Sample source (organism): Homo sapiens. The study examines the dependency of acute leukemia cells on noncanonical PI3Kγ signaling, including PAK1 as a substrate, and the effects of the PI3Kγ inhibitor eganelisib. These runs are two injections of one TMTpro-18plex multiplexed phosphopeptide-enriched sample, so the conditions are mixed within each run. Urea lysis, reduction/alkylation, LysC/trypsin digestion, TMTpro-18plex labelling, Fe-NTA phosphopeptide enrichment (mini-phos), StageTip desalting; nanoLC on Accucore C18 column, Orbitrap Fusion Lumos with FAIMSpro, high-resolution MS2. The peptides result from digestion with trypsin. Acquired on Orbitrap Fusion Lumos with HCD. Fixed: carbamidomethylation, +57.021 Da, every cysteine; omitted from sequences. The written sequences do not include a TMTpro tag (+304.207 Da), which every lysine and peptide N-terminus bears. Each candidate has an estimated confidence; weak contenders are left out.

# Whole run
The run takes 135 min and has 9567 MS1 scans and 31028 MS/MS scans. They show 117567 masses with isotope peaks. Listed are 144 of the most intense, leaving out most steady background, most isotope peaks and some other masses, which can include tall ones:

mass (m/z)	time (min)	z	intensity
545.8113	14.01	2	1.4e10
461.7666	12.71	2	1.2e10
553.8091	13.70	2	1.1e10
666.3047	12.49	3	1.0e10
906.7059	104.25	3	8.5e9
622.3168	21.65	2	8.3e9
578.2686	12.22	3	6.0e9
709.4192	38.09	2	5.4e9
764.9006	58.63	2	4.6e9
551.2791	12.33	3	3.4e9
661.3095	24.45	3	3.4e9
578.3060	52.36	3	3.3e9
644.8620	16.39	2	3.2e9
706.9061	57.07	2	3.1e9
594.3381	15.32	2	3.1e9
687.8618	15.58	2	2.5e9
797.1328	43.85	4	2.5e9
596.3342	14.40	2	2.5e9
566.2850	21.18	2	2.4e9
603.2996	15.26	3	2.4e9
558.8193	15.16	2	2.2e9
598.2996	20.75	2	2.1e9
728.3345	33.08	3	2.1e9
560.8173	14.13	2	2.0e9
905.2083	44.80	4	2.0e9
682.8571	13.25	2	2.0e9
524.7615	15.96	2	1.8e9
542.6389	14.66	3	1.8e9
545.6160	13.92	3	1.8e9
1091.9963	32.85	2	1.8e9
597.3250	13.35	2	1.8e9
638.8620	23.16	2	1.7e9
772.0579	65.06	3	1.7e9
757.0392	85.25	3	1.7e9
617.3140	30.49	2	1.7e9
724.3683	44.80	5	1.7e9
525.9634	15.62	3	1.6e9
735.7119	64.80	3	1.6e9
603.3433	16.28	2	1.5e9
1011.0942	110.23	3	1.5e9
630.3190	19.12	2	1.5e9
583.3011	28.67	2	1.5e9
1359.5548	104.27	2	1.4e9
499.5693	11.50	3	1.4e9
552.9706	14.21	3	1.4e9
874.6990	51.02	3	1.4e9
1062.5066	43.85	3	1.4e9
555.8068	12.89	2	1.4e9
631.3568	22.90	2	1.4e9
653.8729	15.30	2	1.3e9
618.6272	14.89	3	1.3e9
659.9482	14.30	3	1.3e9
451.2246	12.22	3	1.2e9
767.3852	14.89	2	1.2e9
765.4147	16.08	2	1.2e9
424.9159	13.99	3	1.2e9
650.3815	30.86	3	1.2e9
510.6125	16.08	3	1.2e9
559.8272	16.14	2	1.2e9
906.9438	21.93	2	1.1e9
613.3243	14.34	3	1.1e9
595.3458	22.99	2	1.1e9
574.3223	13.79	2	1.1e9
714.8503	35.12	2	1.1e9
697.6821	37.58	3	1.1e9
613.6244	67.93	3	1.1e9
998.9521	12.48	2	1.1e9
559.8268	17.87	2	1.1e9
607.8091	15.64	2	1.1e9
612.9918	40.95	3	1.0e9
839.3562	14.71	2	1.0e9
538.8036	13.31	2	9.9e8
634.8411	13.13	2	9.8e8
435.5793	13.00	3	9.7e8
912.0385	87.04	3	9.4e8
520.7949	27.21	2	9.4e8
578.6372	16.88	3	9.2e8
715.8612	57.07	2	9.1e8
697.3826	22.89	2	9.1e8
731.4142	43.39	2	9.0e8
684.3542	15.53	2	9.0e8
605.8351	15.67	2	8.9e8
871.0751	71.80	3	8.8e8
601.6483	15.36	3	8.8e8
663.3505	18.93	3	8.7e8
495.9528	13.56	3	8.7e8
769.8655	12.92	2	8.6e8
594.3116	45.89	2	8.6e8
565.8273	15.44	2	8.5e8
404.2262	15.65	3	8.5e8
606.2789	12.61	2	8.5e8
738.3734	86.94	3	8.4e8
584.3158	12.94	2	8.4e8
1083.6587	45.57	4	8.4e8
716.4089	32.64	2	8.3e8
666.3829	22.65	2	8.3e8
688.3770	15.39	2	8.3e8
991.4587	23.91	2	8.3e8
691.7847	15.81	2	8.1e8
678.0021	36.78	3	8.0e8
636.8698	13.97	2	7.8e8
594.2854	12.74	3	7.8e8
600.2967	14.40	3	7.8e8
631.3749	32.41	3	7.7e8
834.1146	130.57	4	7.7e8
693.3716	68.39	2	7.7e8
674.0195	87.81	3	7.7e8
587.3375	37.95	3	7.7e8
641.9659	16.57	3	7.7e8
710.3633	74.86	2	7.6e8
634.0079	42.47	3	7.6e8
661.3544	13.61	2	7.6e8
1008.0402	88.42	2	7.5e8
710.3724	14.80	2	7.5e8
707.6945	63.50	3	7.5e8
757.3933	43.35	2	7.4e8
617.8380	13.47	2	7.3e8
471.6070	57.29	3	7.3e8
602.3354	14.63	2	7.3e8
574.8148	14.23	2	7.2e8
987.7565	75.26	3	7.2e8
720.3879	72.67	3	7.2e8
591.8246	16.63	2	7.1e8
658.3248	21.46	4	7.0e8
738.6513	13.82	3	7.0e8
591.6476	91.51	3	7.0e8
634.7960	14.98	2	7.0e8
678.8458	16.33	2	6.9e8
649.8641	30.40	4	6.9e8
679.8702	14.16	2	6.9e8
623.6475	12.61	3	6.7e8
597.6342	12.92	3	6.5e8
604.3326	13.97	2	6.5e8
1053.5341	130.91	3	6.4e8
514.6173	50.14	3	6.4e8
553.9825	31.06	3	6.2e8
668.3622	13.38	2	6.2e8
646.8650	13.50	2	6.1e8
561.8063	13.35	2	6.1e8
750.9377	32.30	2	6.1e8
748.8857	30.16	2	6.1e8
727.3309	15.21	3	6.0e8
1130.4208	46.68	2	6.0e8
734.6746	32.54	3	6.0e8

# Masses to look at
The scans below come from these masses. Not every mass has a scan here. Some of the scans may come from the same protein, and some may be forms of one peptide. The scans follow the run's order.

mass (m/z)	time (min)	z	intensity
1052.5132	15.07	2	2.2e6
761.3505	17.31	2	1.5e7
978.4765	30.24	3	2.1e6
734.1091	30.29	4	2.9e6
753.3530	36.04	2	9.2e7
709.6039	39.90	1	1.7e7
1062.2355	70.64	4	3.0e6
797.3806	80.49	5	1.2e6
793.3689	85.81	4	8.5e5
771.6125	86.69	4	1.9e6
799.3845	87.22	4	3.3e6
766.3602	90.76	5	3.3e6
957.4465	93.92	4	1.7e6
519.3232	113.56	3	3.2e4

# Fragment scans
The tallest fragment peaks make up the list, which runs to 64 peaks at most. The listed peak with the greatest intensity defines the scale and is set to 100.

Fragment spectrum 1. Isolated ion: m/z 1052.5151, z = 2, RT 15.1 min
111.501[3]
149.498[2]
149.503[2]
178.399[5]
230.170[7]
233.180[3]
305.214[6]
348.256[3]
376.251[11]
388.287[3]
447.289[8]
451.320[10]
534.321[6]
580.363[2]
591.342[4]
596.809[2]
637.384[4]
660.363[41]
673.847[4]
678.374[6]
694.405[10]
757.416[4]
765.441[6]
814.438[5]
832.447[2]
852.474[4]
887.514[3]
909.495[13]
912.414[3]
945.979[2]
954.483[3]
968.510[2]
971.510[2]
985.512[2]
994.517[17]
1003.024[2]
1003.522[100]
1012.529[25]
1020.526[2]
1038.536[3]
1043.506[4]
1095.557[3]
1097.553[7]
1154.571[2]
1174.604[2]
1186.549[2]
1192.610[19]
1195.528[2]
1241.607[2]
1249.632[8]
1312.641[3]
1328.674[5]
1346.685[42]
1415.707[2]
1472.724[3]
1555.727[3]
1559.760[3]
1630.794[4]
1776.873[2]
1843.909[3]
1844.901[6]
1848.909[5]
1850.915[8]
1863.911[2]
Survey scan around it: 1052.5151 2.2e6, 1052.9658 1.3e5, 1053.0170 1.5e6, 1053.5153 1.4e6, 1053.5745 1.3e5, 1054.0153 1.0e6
Assignments:
* 1003.522 = prec-H3PO4^2
* 1346.685 = y12
* 660.363 = b5-H3PO4
* 1192.610 = y10
* 909.495 = y7
* 376.251 = b1
* 451.320 = y1
* 694.405 = y4
* 447.289 = b2
* 1249.632 = y11
* 1097.553 = b10-H3PO4
* 534.321 = b3
* 305.214 = whole tag
* 765.441 = y5
* 1328.674 = y12-H2O
* 814.438 = b7-H3PO4
* 591.342 = b4
* 852.474 = y6
* 757.416 = b6-H3PO4
* 637.384 = y3
* 1043.506 = prec-H2O^2
* 1630.794 = y16-H3PO4
* 673.847 = y12^2
* 348.256 = a1
* 1472.724 = y14-H3PO4
* 1095.557 = y9
* 1312.641 = b13-H3PO4
* 1555.727 = b16-H3PO4
* 1559.760 = y15-H3PO4
* 1038.536 = y8
* 912.414 = b7
* 1241.607 = b12-H3PO4
* 1415.707 = y13-H3PO4
* 968.510 = b9-H3PO4
* 580.363 = y2
* 596.809 = y10^2
* 1154.571 = b11-H3PO4
* 1020.526 = y8-H2O
* 1174.604 = y10-H2O
* 1195.528 = b10
Peptide: AASGS(+79.97)PGPGEGSAGGEK [0.99]

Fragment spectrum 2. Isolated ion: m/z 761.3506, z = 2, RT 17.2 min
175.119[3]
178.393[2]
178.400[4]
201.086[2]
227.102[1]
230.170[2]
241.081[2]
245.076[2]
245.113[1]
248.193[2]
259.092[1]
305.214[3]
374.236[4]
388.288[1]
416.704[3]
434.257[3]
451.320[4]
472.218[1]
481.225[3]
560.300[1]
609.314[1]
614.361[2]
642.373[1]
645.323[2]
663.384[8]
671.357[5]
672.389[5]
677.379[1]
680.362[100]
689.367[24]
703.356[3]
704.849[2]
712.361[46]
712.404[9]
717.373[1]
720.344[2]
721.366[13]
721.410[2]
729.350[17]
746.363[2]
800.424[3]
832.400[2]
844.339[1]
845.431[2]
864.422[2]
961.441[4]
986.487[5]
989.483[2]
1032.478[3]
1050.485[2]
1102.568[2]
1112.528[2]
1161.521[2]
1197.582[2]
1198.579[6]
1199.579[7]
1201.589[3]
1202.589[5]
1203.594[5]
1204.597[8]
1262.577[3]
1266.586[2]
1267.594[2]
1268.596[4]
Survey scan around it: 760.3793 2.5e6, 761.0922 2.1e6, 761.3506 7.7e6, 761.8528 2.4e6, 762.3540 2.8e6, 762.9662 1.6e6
Assignments:
* 712.361 = prec-H3PO4^2
* 729.350 = prec-CH4SO^2
* 986.487 = y10-CH4SO
* 175.119 = y1
* 305.214 = whole tag
* 800.424 = y8-CH4SO
* 1032.478 = y10-H2O
* 1050.485 = y10
* 864.422 = y8
* 746.363 = b5-H3PO4
* 614.361 = y6-CH4SO
* 1102.568 = b9-H3PO4
* 989.483 = b8-H3PO4
* 845.431 = b6-H3PO4
* 844.339 = b5
* 560.300 = b3-H3PO4
Peptide: S(+79.97)GEGEVSGLM(+15.99)R [0.99]

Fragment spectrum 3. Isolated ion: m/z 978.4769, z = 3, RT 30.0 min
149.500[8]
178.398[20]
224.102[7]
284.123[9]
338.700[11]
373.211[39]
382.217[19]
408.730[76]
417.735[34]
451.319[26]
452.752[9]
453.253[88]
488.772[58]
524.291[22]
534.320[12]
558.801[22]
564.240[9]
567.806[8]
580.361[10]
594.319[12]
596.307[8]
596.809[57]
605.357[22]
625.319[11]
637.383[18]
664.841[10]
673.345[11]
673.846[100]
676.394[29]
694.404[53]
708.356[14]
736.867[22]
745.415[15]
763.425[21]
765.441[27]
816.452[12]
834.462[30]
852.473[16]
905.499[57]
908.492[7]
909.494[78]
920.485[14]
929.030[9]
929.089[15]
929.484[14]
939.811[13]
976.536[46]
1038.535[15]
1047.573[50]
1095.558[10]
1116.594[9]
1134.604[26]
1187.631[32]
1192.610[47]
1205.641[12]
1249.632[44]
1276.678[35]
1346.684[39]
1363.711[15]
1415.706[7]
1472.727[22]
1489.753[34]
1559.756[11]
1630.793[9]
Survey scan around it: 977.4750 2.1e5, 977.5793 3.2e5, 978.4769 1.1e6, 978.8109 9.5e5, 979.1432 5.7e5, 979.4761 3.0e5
Against scan 1, the neutral mass is about 829.39 Da heavier. Recurring here: that scan's y7, y8, y9, y10, y10^2, y11, y12 and y12^2. Shifted by that mass: that scan's b1 to 1205.641 (b12 here), b2 to 1276.678 (b13 here), b3 to 1363.711 (b14 here).
Assignments:
* 673.846 = y12^2
* 909.494 = y7
* 905.499 = b8
* 596.809 = y10^2
* 694.404 = y4
* 1047.573 = b10
* 1192.610 = y10
* 976.536 = b9
* 1249.632 = y11
* 1346.684 = y12
* 1276.678 = b13
* 1489.753 = b16-H3PO4
* 417.735 = y6-H2O^2
* 1187.631 = b12-H2O
* 834.462 = b7
* 676.394 = b5
* 765.441 = y5
* 1134.604 = b11
* 451.319 = y1
* 1472.727 = y14-H3PO4
* 736.867 = y14-H3PO4^2
* 605.357 = b4
* 763.425 = b6
* 637.383 = y3
* 852.473 = y6
* 1363.711 = b14
* 745.415 = b6-H2O
* 1038.535 = y8
* 708.356 = y13-H3PO4^2
* 534.320 = b3
* 816.452 = b7-H2O
* 1205.641 = b12
* 1559.756 = y15-H3PO4
* 338.700 = y4-H2O^2
* 625.319 = y11^2
* 1095.558 = y9
* 580.361 = y2
* 664.841 = y12-H2O^2
* 1630.793 = y16-H3PO4
* 1116.594 = b11-H2O
* 284.123 = int. PGE
* 1415.706 = y13-H3PO4
Peptide: SAAAASAAAASAASGS(+79.97)PGPGEGSAGGEK [0.98]

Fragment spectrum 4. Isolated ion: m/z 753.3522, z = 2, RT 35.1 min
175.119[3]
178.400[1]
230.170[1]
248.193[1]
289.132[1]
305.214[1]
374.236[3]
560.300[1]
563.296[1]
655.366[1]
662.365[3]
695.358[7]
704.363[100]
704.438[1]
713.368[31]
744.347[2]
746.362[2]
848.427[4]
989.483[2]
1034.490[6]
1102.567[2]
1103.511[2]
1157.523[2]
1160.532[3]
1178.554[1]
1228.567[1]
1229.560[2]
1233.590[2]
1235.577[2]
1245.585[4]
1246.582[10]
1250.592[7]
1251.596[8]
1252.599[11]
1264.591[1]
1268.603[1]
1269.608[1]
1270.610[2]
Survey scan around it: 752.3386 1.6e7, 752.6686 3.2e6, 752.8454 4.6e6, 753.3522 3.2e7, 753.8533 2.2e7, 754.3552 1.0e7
Against scan 2, the neutral mass is about 16.00 Da lighter. Recurring here: that scan's y1. Moved by the same mass: scan 2's y8 to 848.427, y10 to 1034.490.
Assignments:
* 704.363 = prec-H3PO4^2
* 1034.490 = y10
* 848.427 = y8
* 662.365 = y6
* 175.119 = y1
* 989.483 = b8-H3PO4
* 746.362 = b5-H3PO4
* 1102.567 = b9-H3PO4
* 744.347 = prec-H2O^2
* 563.296 = y5
* 305.214 = whole tag
* 289.132 = y2-NH3
* 560.300 = b3-H3PO4
Peptide: S(+79.97)GEGEVSGLMR [0.99]

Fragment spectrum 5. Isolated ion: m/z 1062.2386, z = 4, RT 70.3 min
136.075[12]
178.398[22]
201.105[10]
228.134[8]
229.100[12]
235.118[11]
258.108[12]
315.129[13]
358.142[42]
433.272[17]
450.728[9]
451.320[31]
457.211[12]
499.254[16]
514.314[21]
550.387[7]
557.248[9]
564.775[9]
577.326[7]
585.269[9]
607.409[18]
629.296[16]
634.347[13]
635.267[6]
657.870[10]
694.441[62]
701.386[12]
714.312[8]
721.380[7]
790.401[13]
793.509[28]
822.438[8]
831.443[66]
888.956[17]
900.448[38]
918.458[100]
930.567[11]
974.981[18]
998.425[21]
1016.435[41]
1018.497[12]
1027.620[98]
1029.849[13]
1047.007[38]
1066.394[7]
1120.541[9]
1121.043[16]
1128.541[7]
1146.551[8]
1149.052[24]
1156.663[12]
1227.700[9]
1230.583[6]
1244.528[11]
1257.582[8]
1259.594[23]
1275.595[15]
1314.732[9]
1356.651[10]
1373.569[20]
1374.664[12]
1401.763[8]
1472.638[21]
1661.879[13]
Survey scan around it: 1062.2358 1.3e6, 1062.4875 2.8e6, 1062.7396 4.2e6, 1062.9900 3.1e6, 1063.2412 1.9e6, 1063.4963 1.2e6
Assignments:
* 918.458 = b7-H3PO4
* 1027.620 = y7
* 831.443 = y13^2
* 694.441 = y4
* 358.142 = int. PME
* 1016.435 = b7
* 1047.007 = y18^2
* 451.320 = y1
* 793.509 = y5
* 1149.052 = y20^2
* 514.314 = y7^2
* 1472.638 = b11
* 998.425 = b7-H2O
* 1373.569 = b10
* 607.409 = y3
* 974.981 = y16^2
* 888.956 = y14^2
* 433.272 = b1
* 1121.043 = y19^2 13C
* 1275.595 = b10-H3PO4
* 634.347 = b4
* 1661.879 = y13
* 790.401 = b6-H3PO4
* 315.129 = int. QEG
* 229.100 = int. PM
* 1018.497 = y17^2
* 457.211 = int. PMEV
* 136.075 = Y immonium
* 1156.663 = y8
* 258.108 = int. QE
* 701.386 = y11^2
* 1374.664 = b11-H3PO4
* 1244.528 = b9
* 930.567 = y6
* 235.118 = int. PH
* 201.105 = int. PM-CO
* 657.870 = y10^2
* 1314.732 = y10
* 1120.541 = y19^2
* 585.269 = int. PMEVQ
* 1227.700 = y9
* 822.438 = y13-H2O^2
* 1401.763 = y11
* 1146.551 = b9-H3PO4
* 228.134 = int. VQ
* 714.312 = int. PMEVQE
* 577.326 = b3
* 550.387 = y2
* 721.380 = b5
* 635.267 = int. PYSSAE
* 1230.583 = y21^2
Peptide: QGSGSS(+79.97)QPMEVQEGYGFGSGDDPYSSAEPHVSGVK [0.70]; QGSGS(+79.97)SQPMEVQEGYGFGSGDDPYSSAEPHVSGVK [0.30]
These differ only in where the modification sits.

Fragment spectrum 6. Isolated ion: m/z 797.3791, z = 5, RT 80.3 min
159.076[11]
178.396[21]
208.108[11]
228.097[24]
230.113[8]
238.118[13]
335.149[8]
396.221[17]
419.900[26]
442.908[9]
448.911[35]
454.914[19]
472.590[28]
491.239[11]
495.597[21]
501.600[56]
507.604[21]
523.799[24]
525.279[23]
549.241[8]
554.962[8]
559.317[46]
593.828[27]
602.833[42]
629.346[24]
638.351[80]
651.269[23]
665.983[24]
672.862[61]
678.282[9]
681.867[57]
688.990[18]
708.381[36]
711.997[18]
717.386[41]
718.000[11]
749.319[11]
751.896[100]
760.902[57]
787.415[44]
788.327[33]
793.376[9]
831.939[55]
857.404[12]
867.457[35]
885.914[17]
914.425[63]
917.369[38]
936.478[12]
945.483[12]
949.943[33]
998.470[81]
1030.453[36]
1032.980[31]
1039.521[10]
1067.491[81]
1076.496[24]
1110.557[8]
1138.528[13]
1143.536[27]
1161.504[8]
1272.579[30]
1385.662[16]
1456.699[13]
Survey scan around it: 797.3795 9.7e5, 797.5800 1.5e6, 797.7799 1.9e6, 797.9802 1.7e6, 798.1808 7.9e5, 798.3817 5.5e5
Assignments:
* 751.896 = b14-H2O^2
* 998.470 = y19^2
* 638.351 = b11^2
* 914.425 = y17^2
* 672.862 = b12-H2O^2
* 681.867 = b12^2
* 760.902 = b14^2
* 831.939 = b16^2
* 559.317 = b9^2
* 787.415 = b15-H2O^2
* 602.833 = b10^2
* 717.386 = b13^2
* 917.369 = y7
* 708.381 = b13-H2O^2
* 1030.453 = y8
* 867.457 = b17^2
* 788.327 = y6
* 949.943 = y18^2
* 1032.980 = y20-H3PO4^2
* 1272.579 = y10
* 1143.536 = y9
* 593.828 = b10-H2O^2
* 523.799 = b8^2
* 1076.496 = y21-H3PO4^2
* 665.983 = y19^3
* 629.346 = b11-H2O^2
* 651.269 = y5
* 885.914 = y16^2
* 1385.662 = y11
* 1456.699 = y12
* 945.483 = b19-H3PO4^2
* 857.404 = y15^2
* 159.076 = int. SA
* 491.239 = y4
* 793.376 = y13^2
* 335.149 = y2
* 230.113 = int. SAA
Peptide: RSTAPSAAASASASAAASS(+79.97)PAGGGAEALELLEHCGVCR [0.98]

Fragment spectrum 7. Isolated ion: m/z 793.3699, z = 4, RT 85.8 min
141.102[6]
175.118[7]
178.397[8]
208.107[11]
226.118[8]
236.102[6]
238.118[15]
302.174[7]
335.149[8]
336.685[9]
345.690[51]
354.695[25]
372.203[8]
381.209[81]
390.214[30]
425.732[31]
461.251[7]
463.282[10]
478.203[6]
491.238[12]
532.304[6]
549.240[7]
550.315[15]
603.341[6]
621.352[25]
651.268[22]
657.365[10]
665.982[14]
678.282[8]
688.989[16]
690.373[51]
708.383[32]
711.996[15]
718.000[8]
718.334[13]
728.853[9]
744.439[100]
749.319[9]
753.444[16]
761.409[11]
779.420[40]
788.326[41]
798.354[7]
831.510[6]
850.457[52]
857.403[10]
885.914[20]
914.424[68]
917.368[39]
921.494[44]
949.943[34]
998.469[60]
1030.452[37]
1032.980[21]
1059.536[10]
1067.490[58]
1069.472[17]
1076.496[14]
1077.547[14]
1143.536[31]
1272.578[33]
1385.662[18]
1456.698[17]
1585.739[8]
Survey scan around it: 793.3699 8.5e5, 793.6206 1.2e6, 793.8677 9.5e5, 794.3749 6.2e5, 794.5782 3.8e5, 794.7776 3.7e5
Compared with scan 6, the neutral mass is about 812.41 Da lighter. Shared peaks include that scan's y11, y12, y15^2, y16^2, y17^2, y18^2, y19^2 and y19^3.
Assignments:
* 914.424 = y17^2
* 998.469 = y19^2
* 850.457 = b7
* 690.373 = b5-H2O
* 921.494 = b8
* 788.326 = y6
* 779.420 = b6
* 917.368 = y7
* 1030.452 = y8
* 949.943 = y18^2
* 1272.578 = b11
* 708.383 = b5
* 1143.536 = y9
* 621.352 = b4
* 651.268 = y5
* 1032.980 = y20-H3PO4^2
* 885.914 = y16^2
* 1385.662 = y11
* 1456.698 = y12
* 550.315 = b3
* 1077.547 = b10-H3PO4
* 665.982 = y19^3
* 1076.496 = y21-H3PO4^2
* 491.238 = y4
* 761.409 = b6-H2O
* 857.403 = y15^2
* 463.282 = b2
* 728.853 = y12^2
* 226.118 = int. PAG
* 335.149 = y2
* 175.118 = y1
* 532.304 = b3-H2O
* 603.341 = b4-H2O
Peptide: SASASAAASS(+79.97)PAGGGAEALELLEHCGVCR [0.98]

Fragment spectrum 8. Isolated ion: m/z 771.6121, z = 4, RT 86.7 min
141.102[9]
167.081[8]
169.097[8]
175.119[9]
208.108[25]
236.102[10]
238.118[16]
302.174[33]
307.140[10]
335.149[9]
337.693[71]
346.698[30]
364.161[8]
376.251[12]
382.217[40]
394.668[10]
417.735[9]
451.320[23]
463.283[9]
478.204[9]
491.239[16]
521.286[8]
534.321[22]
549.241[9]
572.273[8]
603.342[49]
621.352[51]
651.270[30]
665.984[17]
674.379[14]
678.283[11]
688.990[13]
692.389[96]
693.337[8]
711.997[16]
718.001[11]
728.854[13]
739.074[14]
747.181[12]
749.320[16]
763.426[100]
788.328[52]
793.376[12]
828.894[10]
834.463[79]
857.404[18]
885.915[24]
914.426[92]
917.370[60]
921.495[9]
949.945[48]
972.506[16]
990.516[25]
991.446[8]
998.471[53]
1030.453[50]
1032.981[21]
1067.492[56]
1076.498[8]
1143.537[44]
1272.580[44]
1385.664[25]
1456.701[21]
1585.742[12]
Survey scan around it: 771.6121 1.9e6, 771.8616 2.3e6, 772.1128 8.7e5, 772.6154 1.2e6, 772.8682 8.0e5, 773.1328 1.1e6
Against scan 7, the neutral mass is about 87.03 Da lighter. Shared peaks include scan 7's y12, y12^2, y15^2, y16^2, y17^2, y18^2, y19^2 and y19^3. Shifted by that mass: that scan's b2 to 376.251 (b1 here), b3 to 463.283 (b2 here), b4 to 534.321 (b3 here), b5 to 621.352 (b4 here), b6 to 692.389 (b5 here).
Assignments:
* 763.426 = b6
* 692.389 = b5
* 914.426 = y17^2
* 834.463 = b7
* 917.370 = y7
* 998.471 = y19^2
* 788.328 = y6
* 621.352 = b4
* 1030.453 = y8
* 603.342 = b4-H2O
* 949.945 = y18^2
* 1272.580 = y10
* 1143.537 = y9
* 651.270 = y5
* 990.516 = b9-H3PO4
* 1385.664 = y11
* 885.915 = y16^2
* 534.321 = b3
* 1456.701 = y12
* 1032.981 = y20-H3PO4^2
* 857.404 = y15^2
* 665.984 = y19^3
* 491.239 = y4
* 674.379 = b5-H2O
* 728.854 = y12^2
* 793.376 = y13^2
* 1585.742 = y13
* 376.251 = b1
* 828.894 = y14^2
* 394.668 = y6^2
* 463.283 = b2
* 141.102 = int. PA-CO
* 335.149 = y2
* 921.495 = b8
* 175.119 = y1
* 572.273 = y9^2
* 169.097 = int. PA
* 1076.498 = y21-H3PO4^2
* 693.337 = y11^2
Peptide: ASASAAASS(+79.97)PAGGGAEALELLEHCGVCR [0.99]

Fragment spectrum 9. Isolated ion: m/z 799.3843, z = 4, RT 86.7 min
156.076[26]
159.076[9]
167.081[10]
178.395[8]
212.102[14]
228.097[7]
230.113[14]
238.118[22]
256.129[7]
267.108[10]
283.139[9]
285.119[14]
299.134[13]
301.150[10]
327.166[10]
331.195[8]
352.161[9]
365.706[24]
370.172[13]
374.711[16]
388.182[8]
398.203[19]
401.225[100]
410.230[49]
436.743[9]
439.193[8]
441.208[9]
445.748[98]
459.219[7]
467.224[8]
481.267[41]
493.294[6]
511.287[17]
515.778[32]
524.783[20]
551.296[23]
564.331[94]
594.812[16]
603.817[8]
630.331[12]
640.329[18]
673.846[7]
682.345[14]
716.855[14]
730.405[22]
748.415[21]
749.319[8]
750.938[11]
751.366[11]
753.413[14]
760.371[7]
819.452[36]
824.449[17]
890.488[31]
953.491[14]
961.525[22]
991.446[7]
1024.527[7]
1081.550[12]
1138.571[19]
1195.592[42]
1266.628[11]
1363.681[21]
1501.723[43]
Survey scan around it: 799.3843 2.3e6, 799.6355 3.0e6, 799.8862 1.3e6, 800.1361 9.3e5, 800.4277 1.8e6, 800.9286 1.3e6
Assignments:
* 564.331 = b3
* 1195.592 = y12
* 819.452 = b6
* 890.488 = b7
* 156.076 = y1
* 961.525 = b8
* 730.405 = b5-H2O
* 238.118 = int. APS-H2O
* 1363.681 = y14
* 748.415 = b5
* 398.203 = y3
* 1138.571 = y11
* 640.329 = y5
* 824.449 = y7
* 511.287 = y4
* 212.102 = int. SAA-H2O
* 753.413 = y6
* 953.491 = y8
* 682.345 = y14^2
* 716.855 = y15-H2O^2
* 285.119 = y2
* 230.113 = int. SAA
* 1081.550 = y10
* 1266.628 = y13
* 267.108 = y2-H2O
* 301.150 = int. SAAA
* 327.166 = int. APSA
* 283.139 = int. PAGG
* 159.076 = int. SA
* 760.371 = y16-H2O^2
* 1024.527 = y9
* 256.129 = int. APS
* 493.294 = b2
Peptide: STAPSAAAS(+79.97)ASASAAASSPAGGGAEALELLEH [0.75]; STAPSAAASAS(+79.97)ASAAASSPAGGGAEALELLEH [0.10]; STAPSAAASASASAAASS(+79.97)PAGGGAEALELLEH [0.10]
These differ only in where the modification sits.

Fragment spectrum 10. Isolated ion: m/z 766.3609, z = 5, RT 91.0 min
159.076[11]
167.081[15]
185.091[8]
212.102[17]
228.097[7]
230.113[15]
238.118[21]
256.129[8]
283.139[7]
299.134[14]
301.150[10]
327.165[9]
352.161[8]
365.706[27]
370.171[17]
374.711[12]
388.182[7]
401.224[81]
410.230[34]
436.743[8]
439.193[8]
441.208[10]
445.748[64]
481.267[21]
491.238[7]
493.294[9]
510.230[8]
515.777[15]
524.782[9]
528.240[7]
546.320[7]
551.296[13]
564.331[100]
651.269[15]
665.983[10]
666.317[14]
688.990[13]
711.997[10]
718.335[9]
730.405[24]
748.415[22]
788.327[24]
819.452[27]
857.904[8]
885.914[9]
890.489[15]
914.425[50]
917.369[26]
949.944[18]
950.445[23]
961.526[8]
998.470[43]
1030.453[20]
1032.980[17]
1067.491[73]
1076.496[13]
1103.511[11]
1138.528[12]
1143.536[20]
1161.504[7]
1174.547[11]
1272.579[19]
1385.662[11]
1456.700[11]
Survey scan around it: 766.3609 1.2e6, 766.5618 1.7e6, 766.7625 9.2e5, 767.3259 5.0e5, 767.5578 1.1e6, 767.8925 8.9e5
Assignments:
* 564.331 = b3
* 914.425 = y17^2
* 998.470 = y19^2
* 819.452 = b6
* 917.369 = y7
* 788.327 = y6
* 730.405 = b5-H2O
* 950.445 = y18^2 13C
* 748.415 = b5
* 238.118 = int. APS-H2O
* 1143.536 = y9
* 1030.453 = y8
* 1272.579 = y10
* 949.944 = y18^2
* 1032.980 = y20-H3PO4^2
* 212.102 = int. SAA-H2O
* 890.489 = b7
* 230.113 = int. SAA
* 651.269 = y5
* 167.081 = int. PS-H2O
* 666.317 = y19^3 13C
* 1076.496 = y21-H3PO4^2
* 159.076 = int. SA
* 1385.662 = y11
* 1456.700 = y12
* 301.150 = int. SAAA
* 665.983 = y19^3
* 493.294 = b2
* 885.914 = y16^2
* 327.165 = int. APSA
* 185.091 = int. PS
* 256.129 = int. APS
* 961.526 = b8
* 491.238 = y4
* 283.139 = int. PAGG
* 546.320 = b3-H2O
Peptide: STAPSAAASASASAAASS(+79.97)PAGGGAEALELLEHCGVCR as its M+1 isotope [0.95]

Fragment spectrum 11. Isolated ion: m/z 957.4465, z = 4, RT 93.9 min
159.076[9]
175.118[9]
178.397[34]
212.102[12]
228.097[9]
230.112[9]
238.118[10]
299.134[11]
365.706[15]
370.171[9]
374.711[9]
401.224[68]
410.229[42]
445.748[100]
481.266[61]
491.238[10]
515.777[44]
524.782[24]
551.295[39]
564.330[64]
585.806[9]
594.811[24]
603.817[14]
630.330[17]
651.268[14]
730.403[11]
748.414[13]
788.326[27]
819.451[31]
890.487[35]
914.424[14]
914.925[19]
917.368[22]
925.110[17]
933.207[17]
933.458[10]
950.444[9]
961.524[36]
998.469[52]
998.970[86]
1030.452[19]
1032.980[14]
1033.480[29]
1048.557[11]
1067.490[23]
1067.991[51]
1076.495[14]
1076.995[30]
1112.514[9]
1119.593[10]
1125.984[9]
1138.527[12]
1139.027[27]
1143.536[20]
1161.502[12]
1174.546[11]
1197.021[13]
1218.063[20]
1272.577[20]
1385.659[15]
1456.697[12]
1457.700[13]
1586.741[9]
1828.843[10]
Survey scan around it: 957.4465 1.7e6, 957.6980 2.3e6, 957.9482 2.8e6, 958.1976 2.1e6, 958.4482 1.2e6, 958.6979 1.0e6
Against scan 6, this peptide measures about 156.10 Da lighter. The peaks in common include scan 6's y7, y8, y9, y10, y11, y12, y17^2 and y19^2.
Assignments:
* 998.970 = y19^2 13C
* 564.330 = b3
* 998.469 = y19^2
* 961.524 = b8
* 890.487 = b7
* 819.451 = b6
* 1076.995 = y21-H3PO4^2 13C
* 1033.480 = y20-H3PO4^2 13C
* 788.326 = y6
* 917.368 = y7
* 1143.536 = y9
* 1272.577 = y10
* 914.925 = y17^2 13C
* 1030.452 = y8
* 1385.659 = y11
* 914.424 = y17^2
* 1032.980 = y20-H3PO4^2
* 1076.495 = y21-H3PO4^2
* 651.268 = y5
* 1457.700 = y12 13C
* 748.414 = b5
* 1456.697 = y12
* 212.102 = int. SAA-H2O
* 730.403 = b5-H2O
* 1048.557 = b9
* 1119.593 = b10
* 491.238 = y4
* 230.112 = int. SAA
* 175.118 = y1
Peptide: STAPSAAASASASAAASS(+79.97)PAGGGAEALELLEHCGVCR [0.90]

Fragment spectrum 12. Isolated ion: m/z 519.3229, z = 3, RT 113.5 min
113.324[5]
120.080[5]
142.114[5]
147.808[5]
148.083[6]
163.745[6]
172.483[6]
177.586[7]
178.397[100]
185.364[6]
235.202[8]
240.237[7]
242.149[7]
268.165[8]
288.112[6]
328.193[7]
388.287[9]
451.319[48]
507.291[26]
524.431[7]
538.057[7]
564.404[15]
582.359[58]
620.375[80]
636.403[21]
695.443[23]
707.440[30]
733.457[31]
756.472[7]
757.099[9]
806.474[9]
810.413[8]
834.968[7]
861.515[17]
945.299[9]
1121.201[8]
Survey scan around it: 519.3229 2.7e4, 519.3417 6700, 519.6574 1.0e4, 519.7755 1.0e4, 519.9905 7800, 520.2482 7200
Assignments:
* 620.375 = b3
* 582.359 = y2
* 451.319 = y1
* 733.457 = b4
* 507.291 = b2
* 695.443 = y3
* 861.515 = b5
* 806.474 = y4-NH3
* 242.149 = int. LQ
Peptide: MAILQIMK [0.95]

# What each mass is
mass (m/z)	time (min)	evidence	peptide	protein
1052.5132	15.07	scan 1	AASGS(+79.97)PGPGEGSAGGEK	TRIM28
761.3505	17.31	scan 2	S(+79.97)GEGEVSGLM(+15.99)R	TRIM28
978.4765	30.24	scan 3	SAAAASAAAASAASGS(+79.97)PGPGEGSAGGEK	TRIM28
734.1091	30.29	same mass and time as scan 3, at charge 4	SAAAASAAAASAASGS(+79.97)PGPGEGSAGGEK	TRIM28
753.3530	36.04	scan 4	S(+79.97)GEGEVSGLMR	TRIM28
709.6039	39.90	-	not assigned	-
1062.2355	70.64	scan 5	QGSGSS(+79.97)QPMEVQEGYGFGSGDDPYSSAEPHVSGVK (site uncertain)	TRIM28
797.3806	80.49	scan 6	RSTAPSAAASASASAAASS(+79.97)PAGGGAEALELLEHCGVCR	TRIM28
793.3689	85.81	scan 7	SASASAAASS(+79.97)PAGGGAEALELLEHCGVCR	TRIM28
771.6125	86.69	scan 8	ASASAAASS(+79.97)PAGGGAEALELLEHCGVCR	TRIM28
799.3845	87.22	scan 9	STAPSAAAS(+79.97)ASASAAASSPAGGGAEALELLEH (site uncertain)	TRIM28
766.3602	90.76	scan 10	STAPSAAASASASAAASS(+79.97)PAGGGAEALELLEHCGVCR as its M+1 isotope	TRIM28
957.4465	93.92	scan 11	STAPSAAASASASAAASS(+79.97)PAGGGAEALELLEHCGVCR	TRIM28
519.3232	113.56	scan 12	MAILQIMK	TRIM28

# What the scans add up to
- Scans 1, 2, 3, 4, 5, 6, 7, 8, 9, 10, 11 and 12: 10 peptides of Transcription intermediary factor 1-beta (TRIM28, Q13263). These scans cover residues 4-69, 297-304, 435-469 and 473-483 of its 835 residues.